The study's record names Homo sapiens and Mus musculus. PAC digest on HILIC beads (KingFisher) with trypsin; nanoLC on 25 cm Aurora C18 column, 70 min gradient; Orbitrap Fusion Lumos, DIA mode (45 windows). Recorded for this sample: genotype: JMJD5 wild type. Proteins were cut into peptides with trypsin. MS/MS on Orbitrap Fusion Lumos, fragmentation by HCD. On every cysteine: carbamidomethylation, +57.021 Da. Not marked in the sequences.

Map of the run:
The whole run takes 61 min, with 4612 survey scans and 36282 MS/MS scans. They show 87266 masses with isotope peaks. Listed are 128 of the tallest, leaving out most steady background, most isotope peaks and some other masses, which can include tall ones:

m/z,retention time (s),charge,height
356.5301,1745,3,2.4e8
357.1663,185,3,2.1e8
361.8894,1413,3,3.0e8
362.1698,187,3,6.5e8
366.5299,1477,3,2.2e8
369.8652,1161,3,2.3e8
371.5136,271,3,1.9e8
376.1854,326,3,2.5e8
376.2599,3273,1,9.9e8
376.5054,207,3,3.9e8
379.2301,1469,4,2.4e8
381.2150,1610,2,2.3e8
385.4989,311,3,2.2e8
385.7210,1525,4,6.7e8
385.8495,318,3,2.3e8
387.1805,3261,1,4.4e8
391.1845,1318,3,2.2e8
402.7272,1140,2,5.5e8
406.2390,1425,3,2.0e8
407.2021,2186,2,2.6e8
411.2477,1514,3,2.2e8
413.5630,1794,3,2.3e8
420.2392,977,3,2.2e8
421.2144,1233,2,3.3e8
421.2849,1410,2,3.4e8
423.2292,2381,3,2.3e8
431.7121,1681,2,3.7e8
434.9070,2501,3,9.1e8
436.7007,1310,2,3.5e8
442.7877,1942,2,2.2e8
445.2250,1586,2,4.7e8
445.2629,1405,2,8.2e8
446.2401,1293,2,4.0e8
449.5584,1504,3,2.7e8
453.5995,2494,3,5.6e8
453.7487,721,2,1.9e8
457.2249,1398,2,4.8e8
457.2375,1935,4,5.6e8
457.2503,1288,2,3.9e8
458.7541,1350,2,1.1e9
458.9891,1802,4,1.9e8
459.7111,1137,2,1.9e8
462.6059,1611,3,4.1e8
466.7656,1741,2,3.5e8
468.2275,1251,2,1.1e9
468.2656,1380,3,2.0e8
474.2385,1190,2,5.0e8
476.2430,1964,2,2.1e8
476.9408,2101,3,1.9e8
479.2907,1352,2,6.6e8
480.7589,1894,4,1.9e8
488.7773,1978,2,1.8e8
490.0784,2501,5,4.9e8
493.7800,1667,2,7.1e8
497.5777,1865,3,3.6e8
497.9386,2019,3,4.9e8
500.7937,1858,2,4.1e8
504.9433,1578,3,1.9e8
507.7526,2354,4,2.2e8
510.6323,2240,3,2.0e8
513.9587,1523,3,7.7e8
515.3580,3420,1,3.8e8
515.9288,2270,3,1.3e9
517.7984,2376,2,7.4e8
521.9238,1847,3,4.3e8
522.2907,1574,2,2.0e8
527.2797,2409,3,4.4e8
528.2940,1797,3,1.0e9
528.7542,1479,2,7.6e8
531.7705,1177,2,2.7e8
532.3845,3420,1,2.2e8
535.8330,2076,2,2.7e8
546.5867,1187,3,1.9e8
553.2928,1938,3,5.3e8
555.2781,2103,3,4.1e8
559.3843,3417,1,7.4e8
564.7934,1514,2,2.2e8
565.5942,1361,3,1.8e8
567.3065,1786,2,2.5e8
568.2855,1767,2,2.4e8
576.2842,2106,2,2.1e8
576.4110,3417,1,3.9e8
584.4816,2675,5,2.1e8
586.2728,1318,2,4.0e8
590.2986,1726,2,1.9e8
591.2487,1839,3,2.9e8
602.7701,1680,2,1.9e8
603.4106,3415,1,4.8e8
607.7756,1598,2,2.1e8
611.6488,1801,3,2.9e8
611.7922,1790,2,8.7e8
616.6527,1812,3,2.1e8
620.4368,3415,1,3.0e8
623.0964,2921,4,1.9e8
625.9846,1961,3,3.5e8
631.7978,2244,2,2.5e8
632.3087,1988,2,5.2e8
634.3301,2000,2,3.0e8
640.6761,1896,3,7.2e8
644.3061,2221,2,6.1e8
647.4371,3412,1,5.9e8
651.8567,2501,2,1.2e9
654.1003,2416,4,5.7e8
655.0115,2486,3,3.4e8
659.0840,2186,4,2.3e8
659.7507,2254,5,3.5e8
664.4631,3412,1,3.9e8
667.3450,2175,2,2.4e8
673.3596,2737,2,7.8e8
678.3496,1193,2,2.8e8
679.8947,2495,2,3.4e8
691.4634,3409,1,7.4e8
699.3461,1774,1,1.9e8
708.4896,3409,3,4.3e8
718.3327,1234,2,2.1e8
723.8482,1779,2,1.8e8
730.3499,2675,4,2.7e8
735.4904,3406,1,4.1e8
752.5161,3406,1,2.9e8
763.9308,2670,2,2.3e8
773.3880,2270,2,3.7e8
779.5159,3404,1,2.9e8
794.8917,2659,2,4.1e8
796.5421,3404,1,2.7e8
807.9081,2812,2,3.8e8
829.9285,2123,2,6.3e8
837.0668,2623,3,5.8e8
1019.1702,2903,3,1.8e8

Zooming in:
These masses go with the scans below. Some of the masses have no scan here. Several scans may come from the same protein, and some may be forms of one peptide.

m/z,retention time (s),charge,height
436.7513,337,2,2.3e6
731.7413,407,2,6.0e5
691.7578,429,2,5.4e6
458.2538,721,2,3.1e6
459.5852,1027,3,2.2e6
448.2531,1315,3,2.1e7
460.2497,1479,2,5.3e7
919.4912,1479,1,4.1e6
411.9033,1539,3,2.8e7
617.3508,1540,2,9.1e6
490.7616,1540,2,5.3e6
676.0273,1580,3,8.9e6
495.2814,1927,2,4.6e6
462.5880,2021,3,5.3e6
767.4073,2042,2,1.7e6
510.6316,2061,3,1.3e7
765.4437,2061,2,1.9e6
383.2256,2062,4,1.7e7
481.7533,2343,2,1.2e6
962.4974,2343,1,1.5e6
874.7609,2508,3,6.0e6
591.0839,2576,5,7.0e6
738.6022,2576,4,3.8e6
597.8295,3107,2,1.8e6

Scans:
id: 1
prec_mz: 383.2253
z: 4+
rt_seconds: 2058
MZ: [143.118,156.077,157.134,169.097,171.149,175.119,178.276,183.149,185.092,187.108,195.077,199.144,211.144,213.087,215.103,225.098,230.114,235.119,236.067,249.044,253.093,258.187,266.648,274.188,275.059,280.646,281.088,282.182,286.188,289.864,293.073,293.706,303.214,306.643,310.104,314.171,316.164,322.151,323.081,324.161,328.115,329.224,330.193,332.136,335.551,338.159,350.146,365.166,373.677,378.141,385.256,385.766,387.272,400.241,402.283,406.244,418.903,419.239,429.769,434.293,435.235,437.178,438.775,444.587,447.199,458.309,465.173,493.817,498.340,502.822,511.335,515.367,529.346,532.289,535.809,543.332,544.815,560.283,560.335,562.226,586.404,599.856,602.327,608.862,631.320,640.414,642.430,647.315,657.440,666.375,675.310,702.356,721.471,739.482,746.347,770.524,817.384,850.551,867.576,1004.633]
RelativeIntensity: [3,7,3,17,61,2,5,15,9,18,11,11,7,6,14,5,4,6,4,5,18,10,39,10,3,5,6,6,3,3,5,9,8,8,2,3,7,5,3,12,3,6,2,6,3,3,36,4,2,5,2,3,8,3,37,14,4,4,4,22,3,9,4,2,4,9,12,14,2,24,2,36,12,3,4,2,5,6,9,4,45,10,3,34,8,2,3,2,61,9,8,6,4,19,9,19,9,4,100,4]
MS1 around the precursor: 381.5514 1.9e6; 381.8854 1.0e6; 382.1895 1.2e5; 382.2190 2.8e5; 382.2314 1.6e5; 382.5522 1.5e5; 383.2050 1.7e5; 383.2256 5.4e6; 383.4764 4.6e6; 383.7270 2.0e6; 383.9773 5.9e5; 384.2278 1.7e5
Peak identities:
303.214	y2 +RK
402.283	y3 +V
515.367	y4 +L
258.187	y4^2+
586.404	y5 +A
293.706	y5^2+
657.440	y6 +A
329.224	y6^2+
770.524	y7 +L
385.766	y7^2+
867.576	y8 +P
434.293	y8^2+
289.864	y8^3+
1004.633	y9 +H
502.822	y9^2+
335.551	y9^3+
560.335	y10^2+ +D
608.862	y11^2+ +P
406.244	y11^3+
666.375	y12^2+ +D
444.587	y12^3+
199.144	b2 +VV
314.171	b3 +D
286.188	y2-17
385.256	y3-17
498.340	y4-17
640.414	y6-17
850.551	y8-17
599.856	y11-18^2+
171.149	a2
183.149	int. PL-28
185.092	int. DP-28
187.108	int. VD-28
211.144	int. PL
213.087	int. DP
215.103	int. VD
225.098	int. DH-28
235.119	int. HP
253.093	int. DH
282.182	int. PLA
328.115	int. DPD
350.146	int. PDH
419.239	int. HPLA
447.199	int. PDHP
465.173	int. DPDH
560.283	int. PDHPL
631.320	int. PDHPLA
Proposed sequence: VVDPDHPLAALVRK (confidence 99%)

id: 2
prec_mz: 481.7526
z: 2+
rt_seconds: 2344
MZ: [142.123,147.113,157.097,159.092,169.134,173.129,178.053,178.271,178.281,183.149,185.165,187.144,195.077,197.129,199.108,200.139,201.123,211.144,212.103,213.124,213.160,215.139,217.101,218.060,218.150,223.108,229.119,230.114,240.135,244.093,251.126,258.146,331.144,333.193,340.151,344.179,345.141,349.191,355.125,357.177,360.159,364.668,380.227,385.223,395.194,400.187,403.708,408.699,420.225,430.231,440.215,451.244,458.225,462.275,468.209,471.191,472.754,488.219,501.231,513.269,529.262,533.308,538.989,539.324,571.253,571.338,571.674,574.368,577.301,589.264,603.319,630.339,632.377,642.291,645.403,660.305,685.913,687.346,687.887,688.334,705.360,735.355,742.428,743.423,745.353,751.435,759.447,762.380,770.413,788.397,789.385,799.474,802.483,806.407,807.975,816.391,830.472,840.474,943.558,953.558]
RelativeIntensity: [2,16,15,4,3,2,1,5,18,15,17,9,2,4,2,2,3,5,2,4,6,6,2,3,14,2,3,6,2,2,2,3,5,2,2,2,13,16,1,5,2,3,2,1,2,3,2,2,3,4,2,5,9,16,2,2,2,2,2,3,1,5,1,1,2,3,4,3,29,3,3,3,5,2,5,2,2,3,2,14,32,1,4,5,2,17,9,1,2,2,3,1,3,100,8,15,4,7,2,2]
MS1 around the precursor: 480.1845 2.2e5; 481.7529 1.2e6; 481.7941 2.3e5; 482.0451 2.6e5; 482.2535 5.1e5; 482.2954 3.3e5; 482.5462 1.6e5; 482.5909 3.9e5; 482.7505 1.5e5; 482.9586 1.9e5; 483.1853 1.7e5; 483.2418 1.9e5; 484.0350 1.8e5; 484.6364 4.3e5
Peak identities:
147.113	y1 +K
218.150	y2 +A
349.191	y3 +M
462.275	y4 +L
577.301	y5 +D
705.360	y6 +Q
806.407	y7 +T
403.708	y7^2+
157.097	b1 +(+43.01)-I
258.146	b2 +T
501.231	b4 +QD
745.353	b6 +LM
816.391	b7 +A
200.139	y2-18
201.123	y2-17
687.346	y6-18
688.334	y6-17
344.179	y6-18^2+
788.397	y7-18
789.385	y7-17
395.194	y7-17^2+
240.135	b2-18
212.103	int. TQ-18
229.119	int. DL
230.114	int. TQ
244.093	int. QD
345.141	int. TQD
357.177	int. QDL
360.159	int. DLM
458.225	int. TQDL
488.219	int. QDLM
Proposed sequence: (+43.01)-ITQDLMAK (confidence 85%)

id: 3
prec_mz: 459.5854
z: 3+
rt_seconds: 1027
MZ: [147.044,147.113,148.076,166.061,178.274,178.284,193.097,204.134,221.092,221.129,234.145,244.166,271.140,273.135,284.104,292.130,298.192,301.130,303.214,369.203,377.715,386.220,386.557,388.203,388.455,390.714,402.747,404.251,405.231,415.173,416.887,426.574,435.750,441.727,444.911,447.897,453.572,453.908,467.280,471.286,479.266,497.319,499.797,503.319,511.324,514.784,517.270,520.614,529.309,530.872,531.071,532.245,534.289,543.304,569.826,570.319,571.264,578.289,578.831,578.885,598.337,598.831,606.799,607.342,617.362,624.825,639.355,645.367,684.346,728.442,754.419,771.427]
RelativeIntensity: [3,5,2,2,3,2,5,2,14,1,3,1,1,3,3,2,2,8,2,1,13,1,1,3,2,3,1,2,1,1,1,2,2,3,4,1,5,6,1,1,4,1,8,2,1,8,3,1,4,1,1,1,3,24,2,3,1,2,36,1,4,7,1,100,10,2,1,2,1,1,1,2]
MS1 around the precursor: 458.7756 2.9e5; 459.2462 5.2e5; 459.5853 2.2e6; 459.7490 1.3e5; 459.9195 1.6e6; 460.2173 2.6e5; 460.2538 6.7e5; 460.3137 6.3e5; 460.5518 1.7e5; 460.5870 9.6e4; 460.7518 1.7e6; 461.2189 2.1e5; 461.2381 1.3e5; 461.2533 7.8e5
Peak identities:
147.113	y1 +K
303.214	y2 +R
529.309	y4 +PE
728.442	y6 +AK
471.286	y8^2+ +GR
499.797	y9^2+ +G
578.831	y11^2+ +AS
386.220	y11^3+
607.342	y12^2+ +G
405.231	y12^3+
221.092	b2 +YG
292.130	b3 +A
569.826	y11-18^2+
570.319	y11-17^2+
598.337	y12-18^2+
598.831	y12-17^2+
193.097	a2
453.908	precursor-17^3+
386.557	y11^3+ isotope
Proposed sequence: YGASGGRAKPERK (confidence 99%)

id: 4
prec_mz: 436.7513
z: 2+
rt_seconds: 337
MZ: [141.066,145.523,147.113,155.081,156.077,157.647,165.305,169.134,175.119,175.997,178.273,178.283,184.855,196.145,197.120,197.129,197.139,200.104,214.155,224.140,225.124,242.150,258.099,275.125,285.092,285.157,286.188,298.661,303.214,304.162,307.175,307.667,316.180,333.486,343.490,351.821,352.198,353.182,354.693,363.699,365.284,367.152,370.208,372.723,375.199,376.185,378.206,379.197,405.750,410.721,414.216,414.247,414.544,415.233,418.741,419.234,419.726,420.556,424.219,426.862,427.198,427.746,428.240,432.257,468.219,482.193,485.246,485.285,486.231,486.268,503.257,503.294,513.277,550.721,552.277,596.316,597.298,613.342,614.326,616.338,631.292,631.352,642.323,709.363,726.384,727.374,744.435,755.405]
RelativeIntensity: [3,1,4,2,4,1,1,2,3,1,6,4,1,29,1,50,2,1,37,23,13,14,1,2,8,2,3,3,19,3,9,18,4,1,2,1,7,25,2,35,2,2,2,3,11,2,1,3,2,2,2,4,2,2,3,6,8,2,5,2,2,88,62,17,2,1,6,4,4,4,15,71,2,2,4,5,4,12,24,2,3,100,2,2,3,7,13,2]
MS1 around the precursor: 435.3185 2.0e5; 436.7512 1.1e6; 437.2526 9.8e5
Peak identities:
147.113	y1 +K
303.214	y2 +R
432.257	y3 +E
503.294	y4 +A
631.352	y5 +Q
316.180	y5^2+
744.435	y6 +L
372.723	y6^2+
242.150	b2 +QL
370.208	b3 +Q
726.384	b6 +AER
363.699	b6^2+
286.188	y2-17
414.247	y3-18
415.233	y3-17
485.285	y4-18
486.268	y4-17
613.342	y5-18
614.326	y5-17
307.175	y5-18^2+
307.667	y5-17^2+
224.140	b2-18
225.124	b2-17
352.198	b3-18
353.182	b3-17
424.219	b4-17
552.277	b5-18
709.363	b6-17
354.693	b6-18^2+
214.155	a2
427.746	precursor-18^2+
428.240	precursor-17^2+
200.104	int. QA
485.246	int. QAER
Proposed sequence: QLQAERK (confidence 90%)

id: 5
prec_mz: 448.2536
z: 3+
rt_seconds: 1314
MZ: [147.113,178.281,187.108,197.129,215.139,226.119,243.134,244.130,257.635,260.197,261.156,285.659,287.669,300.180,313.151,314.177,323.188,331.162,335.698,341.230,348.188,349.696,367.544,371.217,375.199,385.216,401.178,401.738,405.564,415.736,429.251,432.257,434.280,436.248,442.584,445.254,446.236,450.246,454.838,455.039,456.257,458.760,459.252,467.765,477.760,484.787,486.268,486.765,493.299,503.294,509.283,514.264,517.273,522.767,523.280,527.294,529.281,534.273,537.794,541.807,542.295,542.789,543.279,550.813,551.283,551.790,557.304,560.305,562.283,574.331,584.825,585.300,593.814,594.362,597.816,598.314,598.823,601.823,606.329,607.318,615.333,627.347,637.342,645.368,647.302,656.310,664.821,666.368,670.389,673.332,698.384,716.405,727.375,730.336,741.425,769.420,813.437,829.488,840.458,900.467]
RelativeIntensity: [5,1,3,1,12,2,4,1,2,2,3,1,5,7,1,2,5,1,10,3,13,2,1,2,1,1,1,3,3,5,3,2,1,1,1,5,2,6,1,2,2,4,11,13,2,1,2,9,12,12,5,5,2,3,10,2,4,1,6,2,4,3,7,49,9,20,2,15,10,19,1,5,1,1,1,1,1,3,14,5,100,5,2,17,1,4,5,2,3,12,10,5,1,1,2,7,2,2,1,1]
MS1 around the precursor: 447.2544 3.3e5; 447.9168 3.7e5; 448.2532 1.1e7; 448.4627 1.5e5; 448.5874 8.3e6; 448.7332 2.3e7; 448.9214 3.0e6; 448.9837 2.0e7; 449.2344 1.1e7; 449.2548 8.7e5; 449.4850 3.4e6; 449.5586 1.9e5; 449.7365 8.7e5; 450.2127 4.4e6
Peak identities:
147.113	y1 +K
432.257	y3 +RE
503.294	y4 +A
574.331	y5 +A
287.669	y5^2+
645.368	y6 +A
323.188	y6^2+
716.405	y7 +A
829.488	y8 +L
493.299	y9^2+ +R
550.813	y10^2+ +D
367.544	y10^3+
615.333	y11^2+ +E
243.134	b2 +LE
514.264	b4 +DR
257.635	b4^2+
627.347	b5 +L
314.177	b5^2+
698.384	b6 +A
349.696	b6^2+
769.420	b7 +A
385.216	b7^2+
840.458	b8 +A
456.257	b9^2+ +A
598.823	b11^2+ +RE
486.268	y4-17
557.304	y5-17
484.787	y9-17^2+
541.807	y10-18^2+
542.295	y10-17^2+
606.329	y11-18^2+
215.139	a2
670.389	a6
741.425	a7
341.230	int. RLA
401.178	int. EDR
Proposed sequence: LEDRLAAAAREK (confidence 99%)

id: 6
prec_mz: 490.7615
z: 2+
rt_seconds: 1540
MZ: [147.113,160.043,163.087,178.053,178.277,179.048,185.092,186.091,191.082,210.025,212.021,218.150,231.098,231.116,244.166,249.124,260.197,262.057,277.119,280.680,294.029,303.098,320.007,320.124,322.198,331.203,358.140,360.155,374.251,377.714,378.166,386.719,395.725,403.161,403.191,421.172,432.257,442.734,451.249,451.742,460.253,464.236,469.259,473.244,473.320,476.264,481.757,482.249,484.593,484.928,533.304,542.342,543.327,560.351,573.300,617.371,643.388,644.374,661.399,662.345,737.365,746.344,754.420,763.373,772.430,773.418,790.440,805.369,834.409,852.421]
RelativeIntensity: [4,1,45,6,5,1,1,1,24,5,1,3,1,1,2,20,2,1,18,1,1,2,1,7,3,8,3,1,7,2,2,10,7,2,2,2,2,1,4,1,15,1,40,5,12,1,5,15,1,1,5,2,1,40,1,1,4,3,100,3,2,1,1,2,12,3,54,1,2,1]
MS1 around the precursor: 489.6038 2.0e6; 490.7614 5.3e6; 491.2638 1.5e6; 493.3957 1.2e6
Peak identities:
147.113	y1 +K
218.150	y2 +A
374.251	y3 +R
473.320	y4 +V
560.351	y5 +S
280.680	y5^2+
661.399	y6 +T
331.203	y6^2+
790.440	y7 +E
395.725	y7^2+
191.082	b1 +(+43.01)-F
320.124	b2 +E
421.172	b3 +T
763.373	b6 +SVR
834.409	b7 +A
542.342	y5-18
543.327	y5-17
643.388	y6-18
644.374	y6-17
322.198	y6-18^2+
772.430	y7-18
773.418	y7-17
386.719	y7-18^2+
403.161	b3-18
746.344	b6-17
163.087	a1
481.757	precursor-18^2+
482.249	precursor-17^2+
231.098	int. ET
Proposed sequence: (+43.01)-FETSVRAK (confidence 85%)

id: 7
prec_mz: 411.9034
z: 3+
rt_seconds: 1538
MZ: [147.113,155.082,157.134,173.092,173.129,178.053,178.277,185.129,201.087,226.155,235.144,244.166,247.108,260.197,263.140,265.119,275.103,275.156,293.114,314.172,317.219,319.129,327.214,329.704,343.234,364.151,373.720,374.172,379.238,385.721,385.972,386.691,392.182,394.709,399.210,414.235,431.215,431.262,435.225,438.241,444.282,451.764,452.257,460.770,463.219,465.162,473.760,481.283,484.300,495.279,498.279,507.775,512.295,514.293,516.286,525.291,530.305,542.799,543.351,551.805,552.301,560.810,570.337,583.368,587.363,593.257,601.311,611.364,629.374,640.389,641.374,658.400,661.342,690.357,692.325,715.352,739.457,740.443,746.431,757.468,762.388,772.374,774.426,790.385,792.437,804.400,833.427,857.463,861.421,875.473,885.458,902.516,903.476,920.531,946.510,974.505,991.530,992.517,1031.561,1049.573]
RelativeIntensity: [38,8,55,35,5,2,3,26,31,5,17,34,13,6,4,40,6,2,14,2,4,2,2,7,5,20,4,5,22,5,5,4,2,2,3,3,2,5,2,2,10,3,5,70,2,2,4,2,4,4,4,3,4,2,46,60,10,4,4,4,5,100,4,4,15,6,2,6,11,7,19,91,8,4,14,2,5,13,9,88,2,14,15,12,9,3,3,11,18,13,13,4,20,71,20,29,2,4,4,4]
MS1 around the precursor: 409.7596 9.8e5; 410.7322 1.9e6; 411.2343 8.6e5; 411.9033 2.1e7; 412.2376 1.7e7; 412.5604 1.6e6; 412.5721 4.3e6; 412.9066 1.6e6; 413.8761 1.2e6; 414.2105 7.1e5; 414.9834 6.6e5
Peak identities:
147.113	y1 +K
260.197	y2 +L
317.219	y3 +G
431.262	y4 +N
587.363	y5 +R
658.400	y6 +A
329.704	y6^2+
757.468	y7 +V
379.238	y7^2+
920.531	y8 +Y
460.770	y8^2+
1049.573	y9 +E
525.291	y9^2+
560.810	y10^2+ +A
185.129	b2 +LA
314.172	b3 +E
974.505	b9
414.235	y4-17
570.337	y5-17
641.374	y6-17
740.443	y7-17
452.257	y8-17^2+
1031.561	y9-18
516.286	y9-18^2+
551.805	y10-18^2+
552.301	y10-17^2+
157.134	a2
946.510	a9
173.092	int. AE-28
201.087	int. AE
235.144	int. YV-28
263.140	int. YV
265.119	int. EY-28
275.103	int. EY-18
293.114	int. EY
327.214	int. VAR
364.151	int. AEY
374.172	int. EYV-18
392.182	int. EYV
399.210	int. ARNG
463.219	int. AEYV
Proposed sequence: LAEYVARNGLK (confidence 99%)
Further peaks fit a co-eluting peptide: VKGEYDVTVPK (3+), giving y2 244.166, y3 343.234, y4 444.282, y5 543.351, b6 692.325

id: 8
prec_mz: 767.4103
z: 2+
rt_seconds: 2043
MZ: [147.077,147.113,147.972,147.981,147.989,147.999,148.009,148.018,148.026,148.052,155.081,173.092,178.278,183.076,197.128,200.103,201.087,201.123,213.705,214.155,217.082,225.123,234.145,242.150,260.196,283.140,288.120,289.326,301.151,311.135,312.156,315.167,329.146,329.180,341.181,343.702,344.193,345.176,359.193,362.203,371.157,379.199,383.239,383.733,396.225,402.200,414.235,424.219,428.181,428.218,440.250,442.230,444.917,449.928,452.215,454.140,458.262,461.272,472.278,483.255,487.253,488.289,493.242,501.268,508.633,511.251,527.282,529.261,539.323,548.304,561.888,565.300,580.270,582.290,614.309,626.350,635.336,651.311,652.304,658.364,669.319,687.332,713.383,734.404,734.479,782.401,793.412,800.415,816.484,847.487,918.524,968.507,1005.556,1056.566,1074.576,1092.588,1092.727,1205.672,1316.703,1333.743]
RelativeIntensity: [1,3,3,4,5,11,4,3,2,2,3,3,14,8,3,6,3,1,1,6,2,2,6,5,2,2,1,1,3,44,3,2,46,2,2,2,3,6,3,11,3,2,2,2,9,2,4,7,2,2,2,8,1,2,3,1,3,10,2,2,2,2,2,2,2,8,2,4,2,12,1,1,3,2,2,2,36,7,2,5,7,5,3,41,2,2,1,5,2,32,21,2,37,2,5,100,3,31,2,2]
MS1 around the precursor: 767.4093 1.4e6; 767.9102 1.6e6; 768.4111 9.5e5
Peak identities:
147.113	y1 +K
234.145	y2 +S
362.203	y3 +Q
461.272	y4 +V
548.304	y5 +S
635.336	y6 +S
734.404	y7 +V
847.487	y8 +I
918.524	y9 +A
1005.556	y10 +S
1092.588	y11 +S
1205.672	y12 +I
1333.743	y13 +Q
201.087	b2 +EA
329.146	b3 +Q
442.230	b4 +I
529.261	b5 +S
687.332	b7 +SA
800.415	b8 +I
344.193	y3-18
345.176	y3-17
359.193	y7-17^2+
1074.576	y11-18
1316.703	y13-17
658.364	y13-18^2+
183.076	b2-18
311.135	b3-18
424.219	b4-18
511.251	b5-18
669.319	b7-18
782.401	b8-18
968.507	b10-18
173.092	a2
301.151	a3
414.235	a4
501.268	a5
200.103	int. AQ
201.123	int. IS
214.155	int. QI-28
242.150	int. QI
315.167	int. SVQ
329.180	int. QIS
402.200	int. SSVQ
Proposed sequence: EAQISSAIVSSVQSK (confidence 99%)

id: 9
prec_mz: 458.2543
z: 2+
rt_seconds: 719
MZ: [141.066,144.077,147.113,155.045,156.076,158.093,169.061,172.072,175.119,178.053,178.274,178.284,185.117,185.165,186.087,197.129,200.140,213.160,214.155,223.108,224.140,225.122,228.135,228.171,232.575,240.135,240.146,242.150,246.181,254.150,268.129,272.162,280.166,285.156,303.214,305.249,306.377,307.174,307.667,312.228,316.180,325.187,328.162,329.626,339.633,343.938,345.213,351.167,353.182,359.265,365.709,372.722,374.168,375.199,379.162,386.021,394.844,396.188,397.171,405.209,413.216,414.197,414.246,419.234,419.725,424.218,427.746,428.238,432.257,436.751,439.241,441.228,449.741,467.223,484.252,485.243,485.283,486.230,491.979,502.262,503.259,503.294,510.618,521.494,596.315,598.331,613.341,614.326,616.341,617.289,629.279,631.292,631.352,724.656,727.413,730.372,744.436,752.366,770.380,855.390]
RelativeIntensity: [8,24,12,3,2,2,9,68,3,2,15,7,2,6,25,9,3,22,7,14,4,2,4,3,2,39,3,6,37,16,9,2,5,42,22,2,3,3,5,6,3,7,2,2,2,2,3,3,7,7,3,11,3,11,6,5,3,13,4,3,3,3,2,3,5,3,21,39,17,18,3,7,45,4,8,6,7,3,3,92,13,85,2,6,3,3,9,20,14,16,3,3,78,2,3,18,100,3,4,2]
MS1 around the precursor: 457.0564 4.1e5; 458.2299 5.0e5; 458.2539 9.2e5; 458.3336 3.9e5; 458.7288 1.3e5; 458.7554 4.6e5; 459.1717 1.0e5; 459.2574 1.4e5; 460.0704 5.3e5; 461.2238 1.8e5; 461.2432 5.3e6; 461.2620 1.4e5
Against scan 4, the neutral mass is about 43.01 Da heavier. Shared peaks include that scan's y1, y2, y3, y4, y5, y5^2+, y6 and y6^2+. Moved by the same mass: scan 4's b2 to 285.156, b3 to 413.216.
Peak identities:
147.113	y1 +K
303.214	y2 +R
432.257	y3 +E
503.294	y4 +A
631.352	y5 +Q
316.180	y5^2+
744.436	y6 +L
372.722	y6^2+
172.072	b1 +(+43.01)-Q
285.156	b2 +L
413.216	b3 +Q
484.252	b4 +A
414.246	y3-18
485.283	y4-18
613.341	y5-18
614.326	y5-17
307.174	y5-18^2+
307.667	y5-17^2+
727.413	y6-17
268.129	b2-17
396.188	b3-17
467.223	b4-17
752.366	b6-17
144.077	a1
449.741	precursor-17^2+
214.155	int. LQ-28
242.150	int. LQ
Proposed sequence: (+43.01)-QLQAERK (confidence 85%)

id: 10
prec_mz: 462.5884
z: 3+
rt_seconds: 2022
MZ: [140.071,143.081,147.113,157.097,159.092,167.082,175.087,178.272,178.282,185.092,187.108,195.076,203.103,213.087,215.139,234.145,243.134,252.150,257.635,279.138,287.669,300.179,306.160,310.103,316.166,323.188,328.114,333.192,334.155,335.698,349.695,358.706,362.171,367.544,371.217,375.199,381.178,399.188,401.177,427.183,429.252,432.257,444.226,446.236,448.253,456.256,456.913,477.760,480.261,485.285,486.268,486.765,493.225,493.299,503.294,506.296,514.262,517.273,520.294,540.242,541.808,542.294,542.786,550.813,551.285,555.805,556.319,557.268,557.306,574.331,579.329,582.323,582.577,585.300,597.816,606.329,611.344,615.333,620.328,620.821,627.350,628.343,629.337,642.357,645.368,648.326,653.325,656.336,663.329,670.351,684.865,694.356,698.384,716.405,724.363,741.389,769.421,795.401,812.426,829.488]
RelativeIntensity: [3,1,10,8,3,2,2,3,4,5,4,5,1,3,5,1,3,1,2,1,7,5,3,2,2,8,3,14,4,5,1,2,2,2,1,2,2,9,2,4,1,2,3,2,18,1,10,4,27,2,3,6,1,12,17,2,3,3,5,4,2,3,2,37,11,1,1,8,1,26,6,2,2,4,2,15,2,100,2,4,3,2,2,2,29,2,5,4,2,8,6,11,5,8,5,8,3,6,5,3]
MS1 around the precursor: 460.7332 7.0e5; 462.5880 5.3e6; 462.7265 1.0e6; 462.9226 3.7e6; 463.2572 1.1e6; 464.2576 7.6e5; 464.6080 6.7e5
Relative to scan 5, this peptide measures about 43.00 Da heavier. Shared peaks include scan 5's y6, y6^2+, y7, y8, y9^2+, y10^2+, y10^3+ and y11^2+. Moved by the same mass, divided by the ion's charge: that scan's b4 to 557.268, b4^2+ to 279.138, b5 to 670.351, b6 to 741.389, b7 to 812.426.
Peak identities:
147.113	y1 +K
432.257	y3 +RE
503.294	y4 +A
252.150	y4^2+
574.331	y5 +A
287.669	y5^2+
645.368	y6 +A
323.188	y6^2+
716.405	y7 +A
358.706	y7^2+
829.488	y8 +L
493.299	y9^2+ +R
550.813	y10^2+ +D
367.544	y10^3+
615.333	y11^2+ +E
157.097	b1 +(+43.01)-L
557.268	b4 +EDR
279.138	b4^2+
670.351	b5 +L
741.389	b6 +A
812.426	b7 +A
555.805	b10^2+ +AAR
620.328	b11^2+ +E
485.285	y4-18
486.268	y4-17
556.319	y5-18
557.306	y5-17
628.343	y6-17
541.808	y10-18^2+
542.294	y10-17^2+
606.329	y11-18^2+
540.242	b4-17
653.325	b5-17
724.363	b6-17
795.401	b7-17
642.357	a5
456.913	precursor-17^3+
143.081	int. AA
401.177	int. EDR
456.256	int. DRLA
514.262	int. EDRL
Proposed sequence: (+43.01)-LEDRLAAAAREK (confidence 90%)

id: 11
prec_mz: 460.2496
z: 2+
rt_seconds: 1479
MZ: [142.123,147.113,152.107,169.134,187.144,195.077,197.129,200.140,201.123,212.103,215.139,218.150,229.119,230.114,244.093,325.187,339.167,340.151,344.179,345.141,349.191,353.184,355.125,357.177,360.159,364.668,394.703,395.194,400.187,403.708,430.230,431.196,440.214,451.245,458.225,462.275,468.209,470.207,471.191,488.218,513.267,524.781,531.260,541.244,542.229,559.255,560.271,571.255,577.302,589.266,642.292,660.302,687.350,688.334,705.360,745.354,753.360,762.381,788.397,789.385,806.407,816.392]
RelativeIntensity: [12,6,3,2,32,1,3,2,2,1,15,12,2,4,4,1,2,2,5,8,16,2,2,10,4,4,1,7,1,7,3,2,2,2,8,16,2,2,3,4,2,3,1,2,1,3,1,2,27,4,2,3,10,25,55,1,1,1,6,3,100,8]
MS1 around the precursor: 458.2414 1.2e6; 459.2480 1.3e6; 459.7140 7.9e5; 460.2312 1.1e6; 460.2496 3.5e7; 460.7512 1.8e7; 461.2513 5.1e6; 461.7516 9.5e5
Compared with scan 2, this peptide measures about 43.01 Da lighter. Recurring here: scan 2's y1, y2, y3, y4, y5, y6, y7 and y7^2+. Moved by the same mass: scan 2's b2 to 215.139, b4 to 458.225.
Peak identities:
147.113	y1 +K
218.150	y2 +A
349.191	y3 +M
462.275	y4 +L
577.302	y5 +D
705.360	y6 +Q
353.184	y6^2+
806.407	y7 +T
403.708	y7^2+
215.139	b2 +IT
458.225	b4 +QD
200.140	y2-18
201.123	y2-17
560.271	y5-17
687.350	y6-18
688.334	y6-17
344.179	y6-18^2+
788.397	y7-18
789.385	y7-17
394.703	y7-18^2+
395.194	y7-17^2+
197.129	b2-18
325.187	b3-18
440.214	b4-18
187.144	a2
430.230	a4
451.245	precursor-18^2+
212.103	int. TQ-18
229.119	int. DL
230.114	int. TQ
244.093	int. QD
345.141	int. TQD
357.177	int. QDL
360.159	int. DLM
431.196	int. DLMA
488.218	int. QDLM
Proposed sequence: ITQDLMAK (confidence 99%)

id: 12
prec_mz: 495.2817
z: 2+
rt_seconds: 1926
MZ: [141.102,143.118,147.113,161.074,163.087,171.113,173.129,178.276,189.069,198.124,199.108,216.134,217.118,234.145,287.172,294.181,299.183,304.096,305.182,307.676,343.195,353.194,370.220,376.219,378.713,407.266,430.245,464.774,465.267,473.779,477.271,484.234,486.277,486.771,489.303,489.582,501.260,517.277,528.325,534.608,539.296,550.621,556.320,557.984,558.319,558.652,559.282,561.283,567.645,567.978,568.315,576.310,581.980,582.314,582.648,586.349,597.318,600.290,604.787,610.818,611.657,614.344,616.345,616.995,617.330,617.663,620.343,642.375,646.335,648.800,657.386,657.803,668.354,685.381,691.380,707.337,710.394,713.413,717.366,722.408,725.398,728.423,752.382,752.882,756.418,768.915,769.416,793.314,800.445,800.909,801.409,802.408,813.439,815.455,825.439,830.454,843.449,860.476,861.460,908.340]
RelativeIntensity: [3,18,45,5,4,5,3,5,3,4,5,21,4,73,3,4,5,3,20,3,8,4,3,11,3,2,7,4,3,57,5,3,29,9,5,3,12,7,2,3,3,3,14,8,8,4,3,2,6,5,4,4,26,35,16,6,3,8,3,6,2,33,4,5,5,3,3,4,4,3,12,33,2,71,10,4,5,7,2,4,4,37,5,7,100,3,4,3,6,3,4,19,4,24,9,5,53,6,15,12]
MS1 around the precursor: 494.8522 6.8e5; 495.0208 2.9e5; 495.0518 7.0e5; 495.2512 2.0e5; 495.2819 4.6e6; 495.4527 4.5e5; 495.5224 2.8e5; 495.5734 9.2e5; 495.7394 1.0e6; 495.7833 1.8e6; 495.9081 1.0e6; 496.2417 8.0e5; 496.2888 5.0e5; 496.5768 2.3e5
Peak identities:
147.113	y1 +K
234.145	y2 +S
305.182	y3 +A
376.219	y4 +A
489.303	y5 +L
620.343	y6 +M
691.380	y7 +A
299.183	b2 +(+43.01)-VR
370.220	b3 +A
501.260	b4 +M
614.344	b5 +L
307.676	b5^2+
685.381	b6 +A
343.195	b6^2+
756.418	b7 +A
378.713	b7^2+
843.449	b8 +S
216.134	y2-18
217.118	y2-17
287.172	y3-18
830.454	y8-17
353.194	b3-17
484.234	b4-17
597.318	b5-17
668.354	b6-17
825.439	b8-18
586.349	a5
657.386	a6
728.423	a7
815.455	a8
486.277	precursor-18^2+
486.771	precursor-17^2+
Proposed sequence: (+43.01)-VRAMLAASK (confidence 80%)

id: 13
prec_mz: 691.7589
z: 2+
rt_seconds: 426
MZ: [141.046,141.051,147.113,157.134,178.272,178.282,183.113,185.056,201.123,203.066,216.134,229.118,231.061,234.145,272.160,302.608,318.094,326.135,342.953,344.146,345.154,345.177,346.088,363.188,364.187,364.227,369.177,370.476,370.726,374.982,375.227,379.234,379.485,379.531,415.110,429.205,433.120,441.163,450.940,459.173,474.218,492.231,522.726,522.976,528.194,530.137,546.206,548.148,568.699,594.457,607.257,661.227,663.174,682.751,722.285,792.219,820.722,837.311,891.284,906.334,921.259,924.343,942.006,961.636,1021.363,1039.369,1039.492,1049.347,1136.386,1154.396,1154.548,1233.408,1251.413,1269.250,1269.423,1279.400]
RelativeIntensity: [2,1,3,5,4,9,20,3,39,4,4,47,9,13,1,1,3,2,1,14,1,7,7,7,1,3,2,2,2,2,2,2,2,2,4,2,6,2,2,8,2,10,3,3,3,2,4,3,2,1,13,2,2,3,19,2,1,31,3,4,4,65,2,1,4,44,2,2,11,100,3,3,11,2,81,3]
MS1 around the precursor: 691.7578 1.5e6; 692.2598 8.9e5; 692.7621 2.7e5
Peak identities:
147.113	y1 +K
234.145	y2 +S
363.188	y3 +E
492.231	y4 +E
607.257	y5 +D
722.285	y6 +D
837.311	y7 +D
924.343	y8 +S
1039.369	y9 +D
1154.396	y10 +D
1269.423	y11 +D
229.118	b2 +LD
344.146	b3 +D
459.173	b4 +D
546.206	b5 +S
661.227	b6 +D
891.284	b8 +DD
216.134	y2-18
345.177	y3-18
474.218	y4-18
906.334	y8-18
1021.363	y9-18
1136.386	y10-18
568.699	y10-18^2+
1251.413	y11-18
326.135	b3-18
441.163	b4-18
528.194	b5-18
201.123	a2
682.751	precursor-18^2+
185.056	int. DS-18
203.066	int. DS
231.061	int. DD
318.094	int. DDS
346.088	int. DDD
433.120	int. DDDS
Proposed sequence: LDDDSDDDEESK (confidence 99%)

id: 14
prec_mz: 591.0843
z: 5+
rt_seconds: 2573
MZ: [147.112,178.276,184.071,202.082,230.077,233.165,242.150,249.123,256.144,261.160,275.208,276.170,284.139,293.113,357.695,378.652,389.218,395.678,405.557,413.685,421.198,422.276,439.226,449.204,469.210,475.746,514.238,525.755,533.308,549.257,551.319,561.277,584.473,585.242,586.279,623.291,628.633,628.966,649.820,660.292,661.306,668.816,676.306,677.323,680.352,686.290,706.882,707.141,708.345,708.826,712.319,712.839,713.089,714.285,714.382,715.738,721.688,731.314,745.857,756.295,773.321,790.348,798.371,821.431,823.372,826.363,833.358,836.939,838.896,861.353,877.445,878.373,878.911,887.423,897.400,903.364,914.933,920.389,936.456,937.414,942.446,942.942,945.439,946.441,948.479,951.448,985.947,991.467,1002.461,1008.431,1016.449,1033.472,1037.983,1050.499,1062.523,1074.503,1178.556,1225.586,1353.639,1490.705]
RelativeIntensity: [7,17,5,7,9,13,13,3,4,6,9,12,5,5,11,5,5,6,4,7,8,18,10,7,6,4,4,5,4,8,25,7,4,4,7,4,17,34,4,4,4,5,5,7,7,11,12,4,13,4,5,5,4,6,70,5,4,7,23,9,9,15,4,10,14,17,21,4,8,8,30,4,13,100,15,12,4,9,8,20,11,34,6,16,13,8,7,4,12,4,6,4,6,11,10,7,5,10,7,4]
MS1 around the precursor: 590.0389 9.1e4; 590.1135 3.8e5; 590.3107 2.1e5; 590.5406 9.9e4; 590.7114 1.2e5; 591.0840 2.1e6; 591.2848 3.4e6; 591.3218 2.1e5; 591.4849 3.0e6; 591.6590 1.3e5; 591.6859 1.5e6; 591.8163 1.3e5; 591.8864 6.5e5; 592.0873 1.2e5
Peak identities:
147.112	y1 +K
275.208	y2 +K
422.276	y3 +F
551.319	y4 +E
714.382	y5 +Y
357.695	y5^2+
877.445	y6 +Y
439.226	y6^2+
948.479	y7 +A
1062.523	y8 +N
1225.586	y9 +Y
1353.639	y10 +Q
677.323	y10^2+
1490.705	y11 +H
745.857	y11^2+
838.896	y12^2+ +W
887.423	y13^2+ +P
951.448	y14^2+ +Q
230.077	b2 +ND
514.238	b4 +QR
661.306	b5 +F
790.348	b6 +E
395.678	b6^2+
937.414	b7 +F
469.210	b7^2+
1050.499	b8 +L
525.755	b8^2+
1178.556	b9 +Q
945.439	b14^2+
1002.461	b15^2+ +N
1037.983	b16^2+ +A
533.308	y4-18
668.816	y10-17^2+
878.911	y13-17^2+
942.446	y14-18^2+
942.942	y14-17^2+
773.321	b6-17
920.389	b7-17
1033.472	b8-17
202.082	a2
233.165	int. FL-28
242.150	int. LQ
256.144	int. PW-28
261.160	int. FL
276.170	int. FK
284.139	int. PW
293.113	int. YE
389.218	int. FLQ
421.198	int. PWH
549.257	int. QPWH
561.277	int. QRFE
712.319	int. PWHQY
826.363	int. PWHQYN
Proposed sequence: NDQRFEFLQPWHQYNAYYEFKK (confidence 99%)

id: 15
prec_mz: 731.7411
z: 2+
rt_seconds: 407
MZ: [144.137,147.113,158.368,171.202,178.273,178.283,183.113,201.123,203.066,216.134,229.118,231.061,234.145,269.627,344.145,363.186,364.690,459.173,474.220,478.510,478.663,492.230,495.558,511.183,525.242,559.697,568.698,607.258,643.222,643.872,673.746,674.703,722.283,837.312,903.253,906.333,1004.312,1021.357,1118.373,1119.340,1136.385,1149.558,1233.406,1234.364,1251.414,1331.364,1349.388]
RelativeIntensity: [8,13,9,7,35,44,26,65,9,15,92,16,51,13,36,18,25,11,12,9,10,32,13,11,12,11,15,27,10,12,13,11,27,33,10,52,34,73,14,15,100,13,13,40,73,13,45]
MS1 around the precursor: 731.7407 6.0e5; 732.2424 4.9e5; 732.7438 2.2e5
Relative to scan 13, this peptide measures about 79.96 Da heavier. Recurring here: that scan's b4, y1, y2, y3, y4, y5, y6 and y7. Shifted by that mass: scan 13's y8 to 1004.312, y9 to 1119.340, y10 to 1234.364, y11 to 1349.388.
Peak identities:
147.113	y1 +K
234.145	y2 +S
363.186	y3 +E
492.230	y4 +E
607.258	y5 +D
722.283	y6 +D
837.312	y7 +D
1004.312	y8 +S(+79.97)
1119.340	y9 +D
1234.364	y10 +D
1349.388	y11 +D
229.118	b2 +LD
344.145	b3 +D
459.173	b4 +D
216.134	y2-18
474.220	y4-18
906.333	y8-98
1021.357	y9-98
511.183	y9-98^2+
1136.385	y10-98
568.698	y10-98^2+
1251.414	y11-98
643.222	b6-98
201.123	a2
203.066	int. DD-28
231.061	int. DD
Proposed sequence: LDDDS(+79.97)DDDEESK (confidence 99%)

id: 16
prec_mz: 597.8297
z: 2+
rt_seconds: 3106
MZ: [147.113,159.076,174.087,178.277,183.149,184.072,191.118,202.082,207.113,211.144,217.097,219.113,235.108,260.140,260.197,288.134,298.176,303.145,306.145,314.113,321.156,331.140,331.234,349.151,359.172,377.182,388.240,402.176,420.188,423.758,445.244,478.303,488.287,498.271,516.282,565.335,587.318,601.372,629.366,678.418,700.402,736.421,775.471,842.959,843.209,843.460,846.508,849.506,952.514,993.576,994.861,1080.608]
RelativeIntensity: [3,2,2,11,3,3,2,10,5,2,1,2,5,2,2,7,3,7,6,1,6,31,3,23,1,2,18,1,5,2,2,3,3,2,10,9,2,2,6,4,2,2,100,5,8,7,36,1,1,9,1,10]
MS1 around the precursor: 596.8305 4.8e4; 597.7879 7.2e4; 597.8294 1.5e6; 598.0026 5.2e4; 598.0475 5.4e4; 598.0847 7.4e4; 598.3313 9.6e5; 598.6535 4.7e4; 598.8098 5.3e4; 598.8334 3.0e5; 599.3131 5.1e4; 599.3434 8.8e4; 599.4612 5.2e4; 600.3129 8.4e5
Peak identities:
147.113	y1 +K
260.197	y2 +I
331.234	y3 +A
478.303	y4 +F
565.335	y5 +S
678.418	y6 +I
775.471	y7 +P
388.240	y7^2+
846.508	y8 +A
423.758	y8^2+
993.576	y9 +F
1080.608	y10 +S
202.082	b2 +(+43.01)-AS
349.151	b3 +F
420.188	b4 +A
488.287	y9-18^2+
184.072	b2-18
331.140	b3-18
402.176	b4-18
174.087	a2
321.156	a3
183.149	int. PI-28
191.118	int. FA-28
207.113	int. SF-28
211.144	int. PI
217.097	int. SF-18
219.113	int. FA
235.108	int. SF
288.134	int. SFA-18
298.176	int. PIS
306.145	int. SFA
445.244	int. PISF
516.282	int. PISFA
629.366	int. PISFAI
Proposed sequence: (+43.01)-ASFAPISFAIK (confidence 85%)

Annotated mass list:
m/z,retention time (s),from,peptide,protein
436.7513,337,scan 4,QLQAERK,SFSWAP (or a close relative)
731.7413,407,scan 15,LDDDS(+79.97)DDDEESK,SFSWAP
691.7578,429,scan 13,LDDDSDDDEESK,SFSWAP
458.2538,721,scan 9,(+43.01)-QLQAERK,SFSWAP (or a close relative)
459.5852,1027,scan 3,YGASGGRAKPERK,SFSWAP
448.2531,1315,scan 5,LEDRLAAAAREK,SFSWAP
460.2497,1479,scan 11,ITQDLMAK,SFSWAP
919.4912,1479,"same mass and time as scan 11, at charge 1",ITQDLMAK,SFSWAP
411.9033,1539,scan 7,LAEYVARNGLK,SFSWAP
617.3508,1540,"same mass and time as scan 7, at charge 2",LAEYVARNGLK,SFSWAP
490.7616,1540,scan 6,(+43.01)-FETSVRAK,SFSWAP
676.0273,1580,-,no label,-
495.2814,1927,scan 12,(+43.01)-VRAMLAASK (uncertain),"SFSWAP, if the peptide is right"
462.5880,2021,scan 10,(+43.01)-LEDRLAAAAREK,SFSWAP
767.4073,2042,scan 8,EAQISSAIVSSVQSK,SFSWAP
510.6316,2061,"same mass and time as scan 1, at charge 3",VVDPDHPLAALVRK,SFSWAP
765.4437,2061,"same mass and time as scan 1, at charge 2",VVDPDHPLAALVRK,SFSWAP
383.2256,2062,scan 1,VVDPDHPLAALVRK,SFSWAP
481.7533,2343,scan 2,(+43.01)-ITQDLMAK,SFSWAP
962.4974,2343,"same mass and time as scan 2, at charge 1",(+43.01)-ITQDLMAK,SFSWAP
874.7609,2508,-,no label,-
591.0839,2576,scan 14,NDQRFEFLQPWHQYNAYYEFKK,SFSWAP
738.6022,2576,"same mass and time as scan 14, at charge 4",NDQRFEFLQPWHQYNAYYEFKK,SFSWAP
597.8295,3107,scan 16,(+43.01)-ASFAPISFAIK,SFSWAP

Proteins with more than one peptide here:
- Scans 1, 2, 3, 4, 5, 6, 7, 8, 9, 10, 11, 13, 14, 15 and 16: 11 peptides of Splicing factor, suppressor of white-apricot homolog (SFSWAP, Q12872). These scans cover residues 2-14, 319-332, 463-503, 574-584, 600-611, 655-666, 678-684 and 913-935 of its 951 residues. 1 of the peptides could also come from a close relative. Scan 12 may belong here too.